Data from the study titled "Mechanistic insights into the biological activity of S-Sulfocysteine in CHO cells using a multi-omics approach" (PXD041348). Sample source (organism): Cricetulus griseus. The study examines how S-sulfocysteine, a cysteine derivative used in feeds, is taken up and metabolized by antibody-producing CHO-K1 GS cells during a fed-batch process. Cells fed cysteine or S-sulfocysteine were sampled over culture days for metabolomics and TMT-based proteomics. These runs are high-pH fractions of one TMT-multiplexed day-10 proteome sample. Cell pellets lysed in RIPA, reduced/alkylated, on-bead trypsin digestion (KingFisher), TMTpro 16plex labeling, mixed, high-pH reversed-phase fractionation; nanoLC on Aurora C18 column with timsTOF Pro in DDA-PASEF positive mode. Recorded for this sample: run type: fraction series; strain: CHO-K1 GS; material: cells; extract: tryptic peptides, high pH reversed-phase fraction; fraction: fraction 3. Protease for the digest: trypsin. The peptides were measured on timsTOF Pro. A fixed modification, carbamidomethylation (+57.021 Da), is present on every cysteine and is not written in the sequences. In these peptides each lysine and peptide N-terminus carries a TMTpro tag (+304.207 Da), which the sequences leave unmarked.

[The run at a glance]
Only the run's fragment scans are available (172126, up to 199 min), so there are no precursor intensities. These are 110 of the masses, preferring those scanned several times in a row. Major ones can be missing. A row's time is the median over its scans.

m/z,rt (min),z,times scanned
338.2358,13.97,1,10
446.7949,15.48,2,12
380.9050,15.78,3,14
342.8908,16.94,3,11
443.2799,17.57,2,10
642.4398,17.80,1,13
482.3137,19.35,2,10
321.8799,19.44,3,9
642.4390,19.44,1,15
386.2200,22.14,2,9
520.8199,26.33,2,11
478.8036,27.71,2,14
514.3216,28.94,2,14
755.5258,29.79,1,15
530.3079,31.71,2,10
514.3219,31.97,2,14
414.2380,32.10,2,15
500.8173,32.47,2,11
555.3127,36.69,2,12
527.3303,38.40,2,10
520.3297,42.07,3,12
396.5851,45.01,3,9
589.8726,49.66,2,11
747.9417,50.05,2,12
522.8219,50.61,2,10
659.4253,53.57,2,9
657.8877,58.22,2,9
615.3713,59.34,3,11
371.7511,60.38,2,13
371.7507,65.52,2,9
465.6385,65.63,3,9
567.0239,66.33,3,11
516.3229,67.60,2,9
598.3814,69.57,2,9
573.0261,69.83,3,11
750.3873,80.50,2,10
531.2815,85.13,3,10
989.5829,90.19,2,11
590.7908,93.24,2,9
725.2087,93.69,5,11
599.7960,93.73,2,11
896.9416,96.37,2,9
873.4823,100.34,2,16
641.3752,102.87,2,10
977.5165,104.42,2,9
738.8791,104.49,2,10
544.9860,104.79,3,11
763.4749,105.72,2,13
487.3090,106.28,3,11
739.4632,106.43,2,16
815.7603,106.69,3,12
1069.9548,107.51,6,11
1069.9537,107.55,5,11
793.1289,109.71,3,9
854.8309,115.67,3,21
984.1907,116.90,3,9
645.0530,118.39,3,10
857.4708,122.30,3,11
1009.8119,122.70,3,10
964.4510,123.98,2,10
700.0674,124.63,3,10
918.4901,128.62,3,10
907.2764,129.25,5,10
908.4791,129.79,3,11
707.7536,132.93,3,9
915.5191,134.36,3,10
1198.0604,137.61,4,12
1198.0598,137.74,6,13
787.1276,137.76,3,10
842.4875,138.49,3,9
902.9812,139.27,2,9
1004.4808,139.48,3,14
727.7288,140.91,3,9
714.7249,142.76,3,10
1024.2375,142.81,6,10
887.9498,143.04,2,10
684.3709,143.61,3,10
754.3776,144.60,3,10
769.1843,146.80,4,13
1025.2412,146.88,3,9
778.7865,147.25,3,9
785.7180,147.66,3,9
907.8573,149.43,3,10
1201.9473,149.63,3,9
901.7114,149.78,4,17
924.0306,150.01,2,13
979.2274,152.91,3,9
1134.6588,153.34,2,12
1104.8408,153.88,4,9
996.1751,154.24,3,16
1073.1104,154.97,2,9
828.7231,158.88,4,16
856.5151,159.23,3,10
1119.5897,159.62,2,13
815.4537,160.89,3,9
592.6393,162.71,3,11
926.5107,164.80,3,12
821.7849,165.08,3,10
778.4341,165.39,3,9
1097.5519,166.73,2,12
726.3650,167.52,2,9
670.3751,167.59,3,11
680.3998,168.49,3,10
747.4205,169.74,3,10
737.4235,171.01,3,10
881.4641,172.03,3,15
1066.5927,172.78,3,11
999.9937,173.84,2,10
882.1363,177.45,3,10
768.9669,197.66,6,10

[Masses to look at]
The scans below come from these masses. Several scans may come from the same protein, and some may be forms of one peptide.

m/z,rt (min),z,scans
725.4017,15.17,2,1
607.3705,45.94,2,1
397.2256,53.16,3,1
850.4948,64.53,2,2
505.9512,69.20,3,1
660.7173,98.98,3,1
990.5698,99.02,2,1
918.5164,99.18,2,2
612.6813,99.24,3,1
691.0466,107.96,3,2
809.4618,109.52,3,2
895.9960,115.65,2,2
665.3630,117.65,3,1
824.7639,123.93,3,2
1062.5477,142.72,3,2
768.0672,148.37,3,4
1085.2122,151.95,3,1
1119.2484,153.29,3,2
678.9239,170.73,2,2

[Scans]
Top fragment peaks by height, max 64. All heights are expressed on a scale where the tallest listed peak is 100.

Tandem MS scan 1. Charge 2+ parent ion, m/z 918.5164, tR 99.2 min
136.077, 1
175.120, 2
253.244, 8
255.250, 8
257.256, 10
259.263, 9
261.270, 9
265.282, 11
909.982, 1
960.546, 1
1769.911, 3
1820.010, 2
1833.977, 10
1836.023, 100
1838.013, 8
Candidate peptides:
  AGQGTLQPSLYQIR, 60%
  anything else, 40%
Source protein: Protein flightless-1 homolog (Flii, A0A9J7GCW7), if the peptide is right
Marked peaks: 175.12 [y1] | 960.55 [b7] | 1836.02 [precursor] | 136.08 [immonium Y]

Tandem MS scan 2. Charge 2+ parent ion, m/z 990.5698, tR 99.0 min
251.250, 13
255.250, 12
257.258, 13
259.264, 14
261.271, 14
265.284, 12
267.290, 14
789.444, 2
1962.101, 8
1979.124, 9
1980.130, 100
Candidate peptides:
  NAEAVLQGQGLSGK, 60%
  anything else, 40%
Source protein: Protein flightless-1 homolog (Flii, A0A9J7GCW7), if the peptide is right
Marked peaks: 789.44 [b5] | 1980.13 [precursor]

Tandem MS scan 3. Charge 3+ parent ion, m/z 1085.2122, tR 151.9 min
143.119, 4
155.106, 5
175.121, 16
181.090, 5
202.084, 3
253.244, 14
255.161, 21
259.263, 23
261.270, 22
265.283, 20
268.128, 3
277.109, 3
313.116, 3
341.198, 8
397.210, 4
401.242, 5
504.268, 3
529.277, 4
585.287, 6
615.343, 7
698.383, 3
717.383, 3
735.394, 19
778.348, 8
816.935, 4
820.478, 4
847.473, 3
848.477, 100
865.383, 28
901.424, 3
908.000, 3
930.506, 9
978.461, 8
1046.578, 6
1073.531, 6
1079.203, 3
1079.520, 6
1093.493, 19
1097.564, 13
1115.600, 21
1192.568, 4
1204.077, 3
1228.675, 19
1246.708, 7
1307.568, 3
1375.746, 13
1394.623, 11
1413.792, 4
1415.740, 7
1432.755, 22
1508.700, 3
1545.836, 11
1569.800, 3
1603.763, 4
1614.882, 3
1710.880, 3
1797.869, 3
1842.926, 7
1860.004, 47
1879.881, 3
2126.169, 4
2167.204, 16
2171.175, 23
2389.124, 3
Candidate peptides:
  TQSNLPTSLEGLSNLSDVDLSCNDLTR, 99%
Source protein: Protein flightless-1 homolog (Flii, A0A9J7GCW7)
Marked peaks: 175.12 [y1] | 504.27 [y4] | 778.35 [y6] | 865.38 [y7] | 978.46 [y8] | 1093.49 [y9] | 1192.57 [y10] | 1307.57 [y11] | 1394.62 [y12] | 735.39 [b4] | 848.48 [b5] | 1046.58 [b7] | 1246.71 [b9] | 1375.75 [b10] | 1432.76 [b11] | 1545.84 [b12] | 1860.00 [b15] | 1603.76 [y14-H2O] | 2389.12 [y22-NH3] | 717.38 [b4-H2O] | 1115.60 [b8-H2O] | 1228.68 [b9-H2O] | 1415.74 [b11-NH3] | 1614.88 [b13-H2O] | 820.48 [a5] | 1079.20 [precursor-H2O+++] | 1079.52 [precursor-NH3+++] | 202.08 [int. SN] | 585.29 [int. PTSLEG]

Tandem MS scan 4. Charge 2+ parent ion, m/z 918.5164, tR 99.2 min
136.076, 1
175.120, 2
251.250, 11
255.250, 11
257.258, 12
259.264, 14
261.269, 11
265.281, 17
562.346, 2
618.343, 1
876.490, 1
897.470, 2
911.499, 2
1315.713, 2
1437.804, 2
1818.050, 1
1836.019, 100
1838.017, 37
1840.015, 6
Candidate peptides:
  AGQGTLQPSLYQIR, 60%
  anything else, 40%
Source protein: Protein flightless-1 homolog (Flii, A0A9J7GCW7), if the peptide is right
Marked peaks: 175.12 [y1] | 876.49 [y7] | 618.34 [b4] | 1836.02 [precursor] | 136.08 [immonium Y]

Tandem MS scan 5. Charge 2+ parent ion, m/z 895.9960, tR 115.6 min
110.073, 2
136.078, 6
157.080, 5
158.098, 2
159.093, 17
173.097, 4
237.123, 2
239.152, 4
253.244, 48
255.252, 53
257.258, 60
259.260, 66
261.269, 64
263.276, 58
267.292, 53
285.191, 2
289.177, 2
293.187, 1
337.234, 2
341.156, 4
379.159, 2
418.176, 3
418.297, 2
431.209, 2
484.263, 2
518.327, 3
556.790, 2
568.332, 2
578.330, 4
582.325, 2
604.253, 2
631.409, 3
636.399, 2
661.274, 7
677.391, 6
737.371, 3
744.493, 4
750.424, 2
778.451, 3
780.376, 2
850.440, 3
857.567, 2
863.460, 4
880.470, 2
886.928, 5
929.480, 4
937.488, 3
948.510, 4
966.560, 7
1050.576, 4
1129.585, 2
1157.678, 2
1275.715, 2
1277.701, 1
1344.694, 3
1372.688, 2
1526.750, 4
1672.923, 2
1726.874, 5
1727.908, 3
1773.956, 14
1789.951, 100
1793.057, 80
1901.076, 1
Candidate peptides:
  LQEFQNFEK, 40%
  anything else, 60%
Source protein: Mitofusin-1 isoform X1 (Mfn1, A0A9J7F5F1), if the peptide is right
Marked peaks: 418.30 [b1]

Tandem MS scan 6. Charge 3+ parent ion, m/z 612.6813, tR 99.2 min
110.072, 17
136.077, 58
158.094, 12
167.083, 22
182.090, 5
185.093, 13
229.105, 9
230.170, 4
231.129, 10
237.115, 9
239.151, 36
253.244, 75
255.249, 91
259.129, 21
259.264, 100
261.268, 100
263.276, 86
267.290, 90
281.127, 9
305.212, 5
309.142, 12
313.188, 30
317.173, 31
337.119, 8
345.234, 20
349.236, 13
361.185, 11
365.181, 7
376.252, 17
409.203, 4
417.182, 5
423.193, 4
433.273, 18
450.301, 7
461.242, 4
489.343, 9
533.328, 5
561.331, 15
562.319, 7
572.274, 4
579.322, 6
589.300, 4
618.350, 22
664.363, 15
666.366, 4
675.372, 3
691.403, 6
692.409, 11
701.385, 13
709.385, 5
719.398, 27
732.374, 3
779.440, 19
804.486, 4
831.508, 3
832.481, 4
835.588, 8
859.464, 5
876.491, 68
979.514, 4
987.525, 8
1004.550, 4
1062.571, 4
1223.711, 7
Candidate peptides:
  AGQGTLQPSLYQIR, 99%
Source protein: Protein flightless-1 homolog (Flii, A0A9J7GCW7)
Marked peaks: 579.32 [y4] | 692.41 [y5] | 779.44 [y6] | 876.49 [y7] | 1004.55 [y8] | 376.25 [b1] | 433.27 [b2] | 561.33 [b3] | 618.35 [b4] | 719.40 [b5] | 832.48 [b6] | 158.09 [y1-NH3] | 675.37 [y5-NH3] | 859.46 [y7-NH3] | 987.53 [y8-NH3] | 701.39 [b5-H2O] | 533.33 [a3] | 691.40 [a5] | 804.49 [a6] | 461.24 [int. PSLY] | 589.30 [int. PSLYQ] | 136.08 [immonium Y] | 305.21 [tag ion]

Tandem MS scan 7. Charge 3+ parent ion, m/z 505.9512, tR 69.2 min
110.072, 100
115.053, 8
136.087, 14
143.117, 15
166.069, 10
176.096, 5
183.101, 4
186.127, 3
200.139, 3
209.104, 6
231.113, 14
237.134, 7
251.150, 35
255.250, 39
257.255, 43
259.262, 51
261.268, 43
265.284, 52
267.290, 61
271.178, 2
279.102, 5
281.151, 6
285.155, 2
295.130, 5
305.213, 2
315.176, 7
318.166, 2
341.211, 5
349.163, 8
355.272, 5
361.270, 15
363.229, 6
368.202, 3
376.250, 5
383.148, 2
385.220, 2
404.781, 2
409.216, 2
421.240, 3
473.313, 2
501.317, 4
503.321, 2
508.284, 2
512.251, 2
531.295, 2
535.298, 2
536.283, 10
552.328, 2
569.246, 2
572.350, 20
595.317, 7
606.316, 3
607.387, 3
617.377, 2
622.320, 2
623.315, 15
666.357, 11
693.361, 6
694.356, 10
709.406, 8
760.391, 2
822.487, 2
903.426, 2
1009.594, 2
Candidate peptides:
  ACSAIHAVNLR, 99%
Source protein: Protein flightless-1 homolog (Flii, A0A9J7GCW7)
Marked peaks: 501.32 [y4] | 572.35 [y5] | 709.41 [y6] | 822.49 [y7] | 376.25 [b1] | 536.28 [b2] | 623.32 [b3] | 694.36 [b4] | 271.18 [y2-NH3] | 385.22 [y3-NH3] | 606.32 [b9-NH3++] | 508.28 [a2] | 595.32 [a3] | 666.36 [a4] | 285.16 [int. AVN] | 409.22 [int. SAIH] | 110.07 [immonium H] | 305.21 [tag ion]

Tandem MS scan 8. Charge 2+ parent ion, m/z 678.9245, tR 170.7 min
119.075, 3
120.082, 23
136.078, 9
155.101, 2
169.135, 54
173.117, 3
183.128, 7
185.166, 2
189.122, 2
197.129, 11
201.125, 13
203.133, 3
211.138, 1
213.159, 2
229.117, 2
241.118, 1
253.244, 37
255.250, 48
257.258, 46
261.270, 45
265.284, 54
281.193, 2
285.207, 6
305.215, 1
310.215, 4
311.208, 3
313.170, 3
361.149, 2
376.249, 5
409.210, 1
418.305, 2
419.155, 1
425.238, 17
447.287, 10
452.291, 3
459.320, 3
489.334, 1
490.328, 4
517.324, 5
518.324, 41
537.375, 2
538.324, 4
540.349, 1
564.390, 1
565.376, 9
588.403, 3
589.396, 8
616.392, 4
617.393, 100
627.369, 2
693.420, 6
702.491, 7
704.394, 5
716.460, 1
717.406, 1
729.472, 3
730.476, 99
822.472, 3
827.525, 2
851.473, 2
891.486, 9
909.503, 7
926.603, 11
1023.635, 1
Candidate peptides:
  AAAVLPVLDLA, 98%
Source protein: NADH dehydrogenase [ubiquinone] flavoprotein 2, mitochondrial (Ndufv2, A0A061IGZ4)
Marked peaks: 627.37 [y6] | 376.25 [b1] | 447.29 [b2] | 518.32 [b3] | 617.39 [b4] | 730.48 [b5] | 827.53 [b6] | 926.60 [b7] | 490.33 [a3] | 589.40 [a4] | 425.24 [int. PVLD] | 538.32 [int. PVLDL] | 305.22 [tag ion]

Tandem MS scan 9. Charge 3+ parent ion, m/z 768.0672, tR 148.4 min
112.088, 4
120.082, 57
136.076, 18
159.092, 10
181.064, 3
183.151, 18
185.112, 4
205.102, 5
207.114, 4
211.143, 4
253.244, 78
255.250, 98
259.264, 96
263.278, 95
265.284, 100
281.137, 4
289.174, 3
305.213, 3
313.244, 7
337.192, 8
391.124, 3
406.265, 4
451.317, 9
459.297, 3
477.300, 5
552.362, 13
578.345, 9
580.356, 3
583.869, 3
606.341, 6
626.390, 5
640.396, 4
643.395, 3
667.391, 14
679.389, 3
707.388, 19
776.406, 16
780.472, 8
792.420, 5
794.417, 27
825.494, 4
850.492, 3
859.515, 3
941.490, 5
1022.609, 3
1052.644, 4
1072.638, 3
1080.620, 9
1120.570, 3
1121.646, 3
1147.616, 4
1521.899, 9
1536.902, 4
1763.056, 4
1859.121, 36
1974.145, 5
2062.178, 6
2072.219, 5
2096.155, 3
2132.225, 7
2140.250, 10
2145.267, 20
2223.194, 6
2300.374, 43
Candidate peptides:
  TAEWYNIDFSLQNQLR, 90%
Source protein: Protein flightless-1 homolog (Flii, A0A9J7GCW7)
Marked peaks: 1120.57 [y9] | 406.27 [b1] | 477.30 [b2] | 606.34 [b3] | 792.42 [b4] | 459.30 [b2-H2O] | 578.35 [a3] | 112.09 [immonium R-NH3] | 120.08 [immonium F] | 136.08 [immonium Y] | 159.09 [immonium W] | 305.21 [tag ion]

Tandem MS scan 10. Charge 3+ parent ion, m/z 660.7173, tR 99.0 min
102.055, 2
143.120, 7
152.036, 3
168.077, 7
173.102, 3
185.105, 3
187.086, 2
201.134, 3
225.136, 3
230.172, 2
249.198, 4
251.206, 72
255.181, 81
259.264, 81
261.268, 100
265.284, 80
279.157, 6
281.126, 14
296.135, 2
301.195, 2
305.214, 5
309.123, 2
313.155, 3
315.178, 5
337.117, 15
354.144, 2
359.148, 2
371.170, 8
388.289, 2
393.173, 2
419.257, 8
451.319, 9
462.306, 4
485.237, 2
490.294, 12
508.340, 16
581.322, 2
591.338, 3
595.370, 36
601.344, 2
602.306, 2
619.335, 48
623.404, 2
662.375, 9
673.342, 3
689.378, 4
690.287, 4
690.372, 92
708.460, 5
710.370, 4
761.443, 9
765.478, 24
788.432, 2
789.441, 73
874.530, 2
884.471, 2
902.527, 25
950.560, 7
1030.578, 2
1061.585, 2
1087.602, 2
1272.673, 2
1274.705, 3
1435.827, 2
Candidate peptides:
  NAEAVLQGQGLSGK, 99%
Source protein: Protein flightless-1 homolog (Flii, A0A9J7GCW7)
Marked peaks: 451.32 [y1] | 508.34 [y2] | 595.37 [y3] | 708.46 [y4] | 765.48 [y5] | 950.56 [y7] | 419.26 [b1] | 490.29 [b2] | 619.34 [b3] | 690.37 [b4] | 789.44 [b5] | 902.53 [b6] | 1030.58 [b7] | 1087.60 [b8] | 1272.67 [b10] | 1061.59 [y8-NH3] | 602.31 [b3-NH3] | 673.34 [b4-NH3] | 591.34 [a3] | 662.38 [a4] | 761.44 [a5] | 874.53 [a6] | 102.06 [immonium E] | 305.21 [tag ion]

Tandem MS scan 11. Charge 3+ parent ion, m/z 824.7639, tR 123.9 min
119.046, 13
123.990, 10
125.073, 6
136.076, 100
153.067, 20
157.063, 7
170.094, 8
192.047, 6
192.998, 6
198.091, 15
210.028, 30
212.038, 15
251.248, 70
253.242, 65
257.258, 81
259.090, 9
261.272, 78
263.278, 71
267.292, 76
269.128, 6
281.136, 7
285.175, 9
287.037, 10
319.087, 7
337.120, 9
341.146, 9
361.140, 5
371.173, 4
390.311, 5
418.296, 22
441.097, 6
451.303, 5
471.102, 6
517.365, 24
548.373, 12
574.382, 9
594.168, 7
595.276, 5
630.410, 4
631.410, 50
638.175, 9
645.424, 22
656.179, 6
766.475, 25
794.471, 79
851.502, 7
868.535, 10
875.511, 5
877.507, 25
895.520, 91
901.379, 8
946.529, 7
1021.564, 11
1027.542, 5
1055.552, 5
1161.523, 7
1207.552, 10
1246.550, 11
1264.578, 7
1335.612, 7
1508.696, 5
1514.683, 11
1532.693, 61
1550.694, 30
Candidate peptides:
  FCCEPAGGLTSLTEPPK, 90%
Source protein: NADH dehydrogenase [ubiquinone] flavoprotein 2, mitochondrial (Ndufv2, A0A061IGZ4)
Marked peaks: 548.37 [y2] | 645.42 [y3] | 875.51 [y5] | 901.38 [b4]

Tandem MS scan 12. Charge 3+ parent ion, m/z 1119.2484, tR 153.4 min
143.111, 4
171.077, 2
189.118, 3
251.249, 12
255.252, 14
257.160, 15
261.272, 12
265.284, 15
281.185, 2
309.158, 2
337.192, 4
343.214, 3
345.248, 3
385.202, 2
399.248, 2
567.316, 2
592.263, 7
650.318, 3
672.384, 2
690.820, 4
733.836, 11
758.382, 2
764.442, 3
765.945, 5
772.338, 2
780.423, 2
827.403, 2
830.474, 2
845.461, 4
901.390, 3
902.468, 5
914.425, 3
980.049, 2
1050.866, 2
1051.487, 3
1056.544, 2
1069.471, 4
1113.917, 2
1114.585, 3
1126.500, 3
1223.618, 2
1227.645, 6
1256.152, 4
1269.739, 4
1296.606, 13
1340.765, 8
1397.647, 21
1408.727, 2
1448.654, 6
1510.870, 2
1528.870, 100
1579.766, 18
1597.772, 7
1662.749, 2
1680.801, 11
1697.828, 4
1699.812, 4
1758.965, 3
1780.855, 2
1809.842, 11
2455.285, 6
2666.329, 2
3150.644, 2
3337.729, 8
Relative to scan 11, the neutral mass is about 883.45 Da heavier. Recurring here: that scan's b4. Shifted by that mass: scan 11's y3 to 1528.87 (y13 here), y5 to 1758.97 (y15 here).
Candidate peptides:
  FCCEPAGGLTSLTEPPKGPGFGVQAGL, 90%
Source protein: NADH dehydrogenase [ubiquinone] flavoprotein 2, mitochondrial (Ndufv2, A0A061IGZ4)
Marked peaks: 845.46 [y9] | 902.47 [y10] | 1528.87 [y13] | 1758.97 [y15] | 980.05 [y17++] | 772.34 [b3] | 901.39 [b4] | 1069.47 [b6] | 1126.50 [b7] | 1296.61 [b9] | 1397.65 [b10] | 1597.77 [b12] | 1227.65 [b17++] | 1256.15 [b18++] | 1051.49 [b6-H2O] | 1579.77 [b12-H2O] | 1680.80 [b13-H2O] | 1809.84 [b14-H2O] | 3150.64 [b25-NH3]

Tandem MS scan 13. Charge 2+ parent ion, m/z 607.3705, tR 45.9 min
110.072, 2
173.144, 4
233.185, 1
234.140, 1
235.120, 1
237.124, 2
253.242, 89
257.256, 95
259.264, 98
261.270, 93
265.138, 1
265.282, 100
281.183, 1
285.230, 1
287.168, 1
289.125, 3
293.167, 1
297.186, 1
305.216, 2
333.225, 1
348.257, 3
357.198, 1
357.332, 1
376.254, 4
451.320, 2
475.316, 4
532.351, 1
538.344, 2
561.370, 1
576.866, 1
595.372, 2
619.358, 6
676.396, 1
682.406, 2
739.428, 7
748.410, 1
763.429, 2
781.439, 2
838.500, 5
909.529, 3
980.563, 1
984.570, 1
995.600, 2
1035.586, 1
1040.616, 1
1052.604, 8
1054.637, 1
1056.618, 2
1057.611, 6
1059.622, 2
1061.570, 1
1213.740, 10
Candidate peptides:
  AVGSGSK, 90%
Source protein: Protein flightless-1 homolog (Flii, A0A9J7GCW7)
Marked peaks: 451.32 [y1] | 538.34 [y2] | 595.37 [y3] | 682.41 [y4] | 739.43 [y5] | 838.50 [y6] | 376.25 [b1] | 475.32 [b2] | 532.35 [b3] | 676.40 [b5] | 763.43 [b6] | 348.26 [a1] | 1213.74 [precursor] | 305.22 [tag ion]

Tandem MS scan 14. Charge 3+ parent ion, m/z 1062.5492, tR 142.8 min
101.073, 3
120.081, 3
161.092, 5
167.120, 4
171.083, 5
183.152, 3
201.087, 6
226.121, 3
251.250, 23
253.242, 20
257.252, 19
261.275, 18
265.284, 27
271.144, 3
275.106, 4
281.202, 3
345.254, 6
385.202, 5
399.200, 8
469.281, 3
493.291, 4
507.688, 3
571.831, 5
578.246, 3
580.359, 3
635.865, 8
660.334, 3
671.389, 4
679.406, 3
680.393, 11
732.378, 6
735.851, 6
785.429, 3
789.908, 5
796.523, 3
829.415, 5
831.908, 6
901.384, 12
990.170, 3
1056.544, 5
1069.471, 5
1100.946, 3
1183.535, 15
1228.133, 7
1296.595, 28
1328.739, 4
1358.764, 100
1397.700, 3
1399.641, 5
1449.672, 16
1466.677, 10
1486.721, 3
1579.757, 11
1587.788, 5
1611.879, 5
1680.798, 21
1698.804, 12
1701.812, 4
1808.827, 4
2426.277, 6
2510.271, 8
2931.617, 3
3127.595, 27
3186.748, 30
Relative to scan 12, the neutral mass is about 170.10 Da lighter. The peaks in common include that scan's b4, b6 and b9. Shifted by that mass: scan 12's y13 to 1358.76 (y11 here).
Candidate peptides:
  FCCEPAGGLTSLTEPPKGPGFGVQA, 90%
Source protein: NADH dehydrogenase [ubiquinone] flavoprotein 2, mitochondrial (Ndufv2, A0A061IGZ4)
Marked peaks: 1358.76 [y11] | 901.38 [b4] | 1069.47 [b6] | 1296.60 [b9] | 1698.80 [b13] | 201.09 [y2-NH3] | 1466.68 [b11-H2O] | 1579.76 [b12-H2O] | 1680.80 [b13-H2O] | 1397.70 [b21-H2O++] | 1056.54 [precursor-H2O+++] | 120.08 [immonium F]

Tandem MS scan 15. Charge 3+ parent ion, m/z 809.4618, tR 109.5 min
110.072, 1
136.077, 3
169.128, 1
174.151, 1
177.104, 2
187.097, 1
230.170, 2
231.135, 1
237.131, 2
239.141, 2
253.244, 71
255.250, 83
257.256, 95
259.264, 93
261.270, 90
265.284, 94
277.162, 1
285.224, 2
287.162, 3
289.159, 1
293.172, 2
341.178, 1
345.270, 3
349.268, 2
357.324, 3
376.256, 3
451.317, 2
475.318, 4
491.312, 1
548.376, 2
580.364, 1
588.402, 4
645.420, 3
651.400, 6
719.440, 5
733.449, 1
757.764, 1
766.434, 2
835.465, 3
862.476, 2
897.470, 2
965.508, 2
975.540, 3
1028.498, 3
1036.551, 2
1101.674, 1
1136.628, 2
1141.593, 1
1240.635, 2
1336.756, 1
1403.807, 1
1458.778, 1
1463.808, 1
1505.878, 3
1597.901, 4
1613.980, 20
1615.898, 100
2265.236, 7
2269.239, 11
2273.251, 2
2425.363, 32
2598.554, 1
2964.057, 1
Candidate peptides:
  VSLEEIYSGCTKK, 90%
Source protein: DnaJ heat shock protein family (Hsp40) member B1 (Dnajb1, G3HD21)
Marked peaks: 451.32 [y1] | 491.31 [b2] | 733.45 [b4] | 862.48 [b5] | 136.08 [immonium Y]
Likely also present: AVLMMDAEK/2 at m/z 808.45, with 475.32 [b2] | 580.36 [y2] | 588.40 [b3] | 651.40 [y3] | 719.44 [b4] | 897.47 [y5] | 965.51 [b6] | 1036.55 [b7] | 1141.59 [y7]

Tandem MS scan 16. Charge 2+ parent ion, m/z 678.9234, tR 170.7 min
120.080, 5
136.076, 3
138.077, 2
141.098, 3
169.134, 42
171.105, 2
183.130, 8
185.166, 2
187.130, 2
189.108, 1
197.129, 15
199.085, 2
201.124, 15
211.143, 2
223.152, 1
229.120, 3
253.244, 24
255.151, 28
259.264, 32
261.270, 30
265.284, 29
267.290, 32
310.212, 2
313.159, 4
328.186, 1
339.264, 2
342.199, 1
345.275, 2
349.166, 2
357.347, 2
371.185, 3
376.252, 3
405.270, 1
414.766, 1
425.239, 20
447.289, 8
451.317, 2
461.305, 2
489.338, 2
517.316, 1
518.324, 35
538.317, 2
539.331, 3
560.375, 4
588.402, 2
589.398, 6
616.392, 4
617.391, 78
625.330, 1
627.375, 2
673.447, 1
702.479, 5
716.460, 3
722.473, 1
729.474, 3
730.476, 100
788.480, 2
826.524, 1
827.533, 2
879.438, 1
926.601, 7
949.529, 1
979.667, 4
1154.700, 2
The same precursor as scan 8 and at about the same time. Recurring here: scan 8's b1, b2, b3, b4, b5, b6, b7 and y6.
Candidate peptides:
  AAAVLPVLDLA, 99%
Source protein: NADH dehydrogenase [ubiquinone] flavoprotein 2, mitochondrial (Ndufv2, A0A061IGZ4)
Marked peaks: 627.38 [y6] | 376.25 [b1] | 447.29 [b2] | 518.32 [b3] | 617.39 [b4] | 730.48 [b5] | 827.53 [b6] | 926.60 [b7] | 1154.70 [b9] | 589.40 [a4] | 702.48 [a5] | 310.21 [int. VLP] | 328.19 [int. VLD] | 425.24 [int. PVLD]

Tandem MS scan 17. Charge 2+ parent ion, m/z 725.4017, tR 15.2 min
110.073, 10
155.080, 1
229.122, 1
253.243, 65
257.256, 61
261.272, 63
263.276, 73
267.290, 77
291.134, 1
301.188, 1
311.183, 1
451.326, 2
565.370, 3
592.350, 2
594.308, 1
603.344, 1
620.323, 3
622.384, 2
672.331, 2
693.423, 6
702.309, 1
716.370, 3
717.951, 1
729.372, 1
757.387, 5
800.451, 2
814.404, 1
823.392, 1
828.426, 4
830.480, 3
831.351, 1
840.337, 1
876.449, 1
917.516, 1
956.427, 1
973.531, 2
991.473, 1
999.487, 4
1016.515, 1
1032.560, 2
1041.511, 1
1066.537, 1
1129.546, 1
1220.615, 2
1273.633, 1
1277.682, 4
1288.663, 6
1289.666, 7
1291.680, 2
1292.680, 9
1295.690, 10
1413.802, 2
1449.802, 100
Candidate peptides:
  NNSHNQK, 90%
Source protein: LOW QUALITY PROTEIN: paraneoplastic antigen-like protein 5 isoform X2 (LOC100763839, A0A9J7JZG6)
Marked peaks: 451.33 [y1] | 693.42 [y3] | 830.48 [y4] | 917.52 [y5] | 620.32 [b3] | 757.39 [b4] | 999.49 [b6] | 1449.80 [precursor] | 110.07 [immonium H]

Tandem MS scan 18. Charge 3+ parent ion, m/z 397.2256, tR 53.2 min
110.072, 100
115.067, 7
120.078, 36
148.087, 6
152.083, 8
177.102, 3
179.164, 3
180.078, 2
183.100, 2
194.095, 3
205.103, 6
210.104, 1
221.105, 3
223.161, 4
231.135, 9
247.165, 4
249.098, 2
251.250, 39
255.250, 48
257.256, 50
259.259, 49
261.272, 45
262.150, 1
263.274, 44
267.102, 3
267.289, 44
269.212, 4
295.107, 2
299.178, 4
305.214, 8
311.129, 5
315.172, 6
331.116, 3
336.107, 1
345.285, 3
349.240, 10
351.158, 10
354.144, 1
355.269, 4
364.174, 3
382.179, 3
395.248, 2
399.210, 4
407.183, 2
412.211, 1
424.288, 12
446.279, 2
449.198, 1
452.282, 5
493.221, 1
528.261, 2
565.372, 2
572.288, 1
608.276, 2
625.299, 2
Candidate peptides:
  FIPEHSR, 45%
  FLPEHSR, 45%
The I/L forms fit the peaks equally well.
Source protein: Protein FAM75D1-like protein (H671_3g10169, A0A061IDZ8)
Marked peaks (top candidate): 262.15 [y2] | 399.21 [y3] | 528.26 [y4] | 625.30 [y5] | 452.28 [b1] | 565.37 [b2] | 382.18 [y3-NH3] | 608.28 [y5-NH3] | 424.29 [a1] | 110.07 [immonium H] | 120.08 [immonium F] | 305.21 [tag ion]

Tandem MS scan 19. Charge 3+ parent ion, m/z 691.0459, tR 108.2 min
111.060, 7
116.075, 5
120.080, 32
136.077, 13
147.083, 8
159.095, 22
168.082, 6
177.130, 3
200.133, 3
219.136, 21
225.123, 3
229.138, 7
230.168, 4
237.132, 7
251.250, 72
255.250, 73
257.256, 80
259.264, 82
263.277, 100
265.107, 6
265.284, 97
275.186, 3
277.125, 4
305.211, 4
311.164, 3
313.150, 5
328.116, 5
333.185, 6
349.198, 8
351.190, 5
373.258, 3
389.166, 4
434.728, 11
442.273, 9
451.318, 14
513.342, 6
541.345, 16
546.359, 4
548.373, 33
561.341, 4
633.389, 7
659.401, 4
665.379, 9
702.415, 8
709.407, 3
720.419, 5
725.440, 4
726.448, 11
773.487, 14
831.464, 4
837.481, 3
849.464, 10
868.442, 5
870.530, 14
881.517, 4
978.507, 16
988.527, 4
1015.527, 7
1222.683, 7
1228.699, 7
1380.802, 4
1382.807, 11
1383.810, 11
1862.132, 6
Candidate peptides:
  HVPDDFWPPQPK, 99%
Source protein: Protein flightless-1 homolog (Flii, A0A9J7GCW7)
Marked peaks: 451.32 [y1] | 548.37 [y2] | 773.49 [y4] | 870.53 [y5] | 442.27 [b1] | 541.35 [b2] | 868.44 [b5] | 434.73 [b5++] | 1015.53 [b6] | 659.40 [y3-NH3] | 513.34 [a2] | 120.08 [immonium F]

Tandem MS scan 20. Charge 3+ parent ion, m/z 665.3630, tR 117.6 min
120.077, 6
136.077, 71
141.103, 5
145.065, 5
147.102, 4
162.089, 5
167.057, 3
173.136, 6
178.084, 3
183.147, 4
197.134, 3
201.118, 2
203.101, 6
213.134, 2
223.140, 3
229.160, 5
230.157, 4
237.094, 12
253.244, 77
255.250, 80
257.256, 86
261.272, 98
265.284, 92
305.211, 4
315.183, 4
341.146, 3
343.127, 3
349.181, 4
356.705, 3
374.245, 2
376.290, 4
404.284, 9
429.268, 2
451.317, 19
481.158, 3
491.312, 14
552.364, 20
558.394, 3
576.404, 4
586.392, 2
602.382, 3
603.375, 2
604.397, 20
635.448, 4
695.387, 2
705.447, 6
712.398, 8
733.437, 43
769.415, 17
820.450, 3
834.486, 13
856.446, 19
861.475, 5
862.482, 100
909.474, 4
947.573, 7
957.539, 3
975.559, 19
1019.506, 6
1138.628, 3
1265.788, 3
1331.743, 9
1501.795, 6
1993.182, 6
Relative to scan 15, the neutral mass is about 432.30 Da lighter. Shared peaks include that scan's b2, b4, b5 and y1.
Candidate peptides:
  VSLEEIYSGCTK, 99%
Source protein: DnaJ heat shock protein family (Hsp40) member B1 (Dnajb1, G3HD21)
Marked peaks: 451.32 [y1] | 552.36 [y2] | 712.40 [y3] | 356.71 [y3++] | 769.42 [y4] | 856.45 [y5] | 1019.51 [y6] | 404.28 [b1] | 491.31 [b2] | 604.40 [b3] | 733.44 [b4] | 862.48 [b5] | 975.56 [b6] | 1138.63 [b7] | 586.39 [b3-H2O] | 957.54 [b6-H2O] | 376.29 [a1] | 576.40 [a3] | 705.45 [a4] | 834.49 [a5] | 947.57 [a6] | 136.08 [immonium Y] | 305.21 [tag ion]

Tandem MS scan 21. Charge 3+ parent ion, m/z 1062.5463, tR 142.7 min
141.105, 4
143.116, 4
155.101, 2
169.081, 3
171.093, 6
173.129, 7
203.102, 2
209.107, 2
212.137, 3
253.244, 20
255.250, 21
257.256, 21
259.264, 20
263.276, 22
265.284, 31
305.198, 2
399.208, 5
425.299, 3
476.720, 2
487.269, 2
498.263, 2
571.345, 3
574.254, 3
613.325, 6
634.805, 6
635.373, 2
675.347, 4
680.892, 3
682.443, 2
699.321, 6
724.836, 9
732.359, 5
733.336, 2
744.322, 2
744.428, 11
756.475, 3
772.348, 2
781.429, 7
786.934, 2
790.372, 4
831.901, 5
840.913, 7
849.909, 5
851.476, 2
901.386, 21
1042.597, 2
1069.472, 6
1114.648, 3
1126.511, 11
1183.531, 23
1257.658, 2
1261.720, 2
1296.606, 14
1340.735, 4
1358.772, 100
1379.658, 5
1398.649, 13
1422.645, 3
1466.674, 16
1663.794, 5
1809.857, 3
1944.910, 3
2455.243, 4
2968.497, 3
Same precursor as scan 14 and at about the same time. Recurring here: scan 14's b4, b6, b9 and y11.
Candidate peptides:
  FCCEPAGGLTSLTEPPKGPGFGVQA, 99%
Source protein: NADH dehydrogenase [ubiquinone] flavoprotein 2, mitochondrial (Ndufv2, A0A061IGZ4)
Marked peaks: 675.35 [y7] | 732.36 [y8] | 1261.72 [y10] | 1358.77 [y11] | 851.48 [y14++] | 772.35 [b3] | 901.39 [b4] | 1069.47 [b6] | 1126.51 [b7] | 1183.53 [b8] | 1296.61 [b9] | 2968.50 [b23] | 1379.66 [b10-H2O] | 1466.67 [b11-H2O] | 1809.86 [b14-H2O]

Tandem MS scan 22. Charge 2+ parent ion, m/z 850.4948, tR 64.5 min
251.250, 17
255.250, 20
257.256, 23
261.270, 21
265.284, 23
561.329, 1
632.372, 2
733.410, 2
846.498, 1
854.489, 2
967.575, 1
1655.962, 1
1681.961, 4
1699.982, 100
Candidate peptides:
  GAQATLSNTTK, 90%
Source protein: Protein flightless-1 homolog (Flii, A0A9J7GCW7)
Marked peaks: 854.49 [y5] | 967.58 [y6] | 561.33 [b3] | 632.37 [b4] | 733.41 [b5] | 846.50 [b6] | 1699.98 [precursor]

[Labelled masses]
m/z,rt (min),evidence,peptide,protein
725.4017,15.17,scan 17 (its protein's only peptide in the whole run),NNSHNQK,LOW QUALITY PROTEIN: paraneoplastic antigen-like protein 5 isoform X2 (A0A9J7JZG6) (rests on one peptide)
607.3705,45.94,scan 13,AVGSGSK,Flii
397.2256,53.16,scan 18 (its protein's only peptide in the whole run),FIPEHSR (I or L uncertain),Protein FAM75D1-like protein (A0A061IDZ8) (rests on one peptide)
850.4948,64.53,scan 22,GAQATLSNTTK,Flii
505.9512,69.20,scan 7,ACSAIHAVNLR,Flii
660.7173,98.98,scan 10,NAEAVLQGQGLSGK,Flii
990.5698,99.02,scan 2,NAEAVLQGQGLSGK (uncertain),"Flii, if the peptide is right"
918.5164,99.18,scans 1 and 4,AGQGTLQPSLYQIR (uncertain),"Flii, if the peptide is right"
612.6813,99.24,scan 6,AGQGTLQPSLYQIR,Flii
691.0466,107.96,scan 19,HVPDDFWPPQPK,Flii
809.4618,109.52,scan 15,VSLEEIYSGCTKK,Dnajb1
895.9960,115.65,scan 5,LQEFQNFEK (only a guess),"Mfn1, if the peptide is right"
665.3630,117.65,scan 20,VSLEEIYSGCTK,Dnajb1
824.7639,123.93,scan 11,FCCEPAGGLTSLTEPPK,Ndufv2
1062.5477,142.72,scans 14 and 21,FCCEPAGGLTSLTEPPKGPGFGVQA,Ndufv2
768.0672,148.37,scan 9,TAEWYNIDFSLQNQLR,Flii
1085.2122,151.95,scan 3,TQSNLPTSLEGLSNLSDVDLSCNDLTR,Flii
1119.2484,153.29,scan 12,FCCEPAGGLTSLTEPPKGPGFGVQAGL,Ndufv2
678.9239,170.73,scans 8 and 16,AAAVLPVLDLA,Ndufv2

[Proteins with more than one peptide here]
- Scans 3, 6, 7, 9, 10, 13, 19 and 22: 8 peptides of Protein flightless-1 homolog (Flii, A0A9J7GCW7). These scans cover residues 211-237, 386-401, 415-421, 559-569, 661-671, 716-727, 849-862 and 1049-1062 of its 1271 residues. Scans 1, 2 and 4 may belong here too.
- Scans 8, 11, 12, 14, 16 and 21: 4 peptides of NADH dehydrogenase [ubiquinone] flavoprotein 2, mitochondrial (Ndufv2, A0A061IGZ4). These scans cover residues 79-89 and 226-252 of its 252 residues.
- Scans 15 and 20: 2 peptides of DnaJ heat shock protein family (Hsp40) member B1 (Dnajb1, G3HD21). These scans cover residues 170-182 of its 340 residues.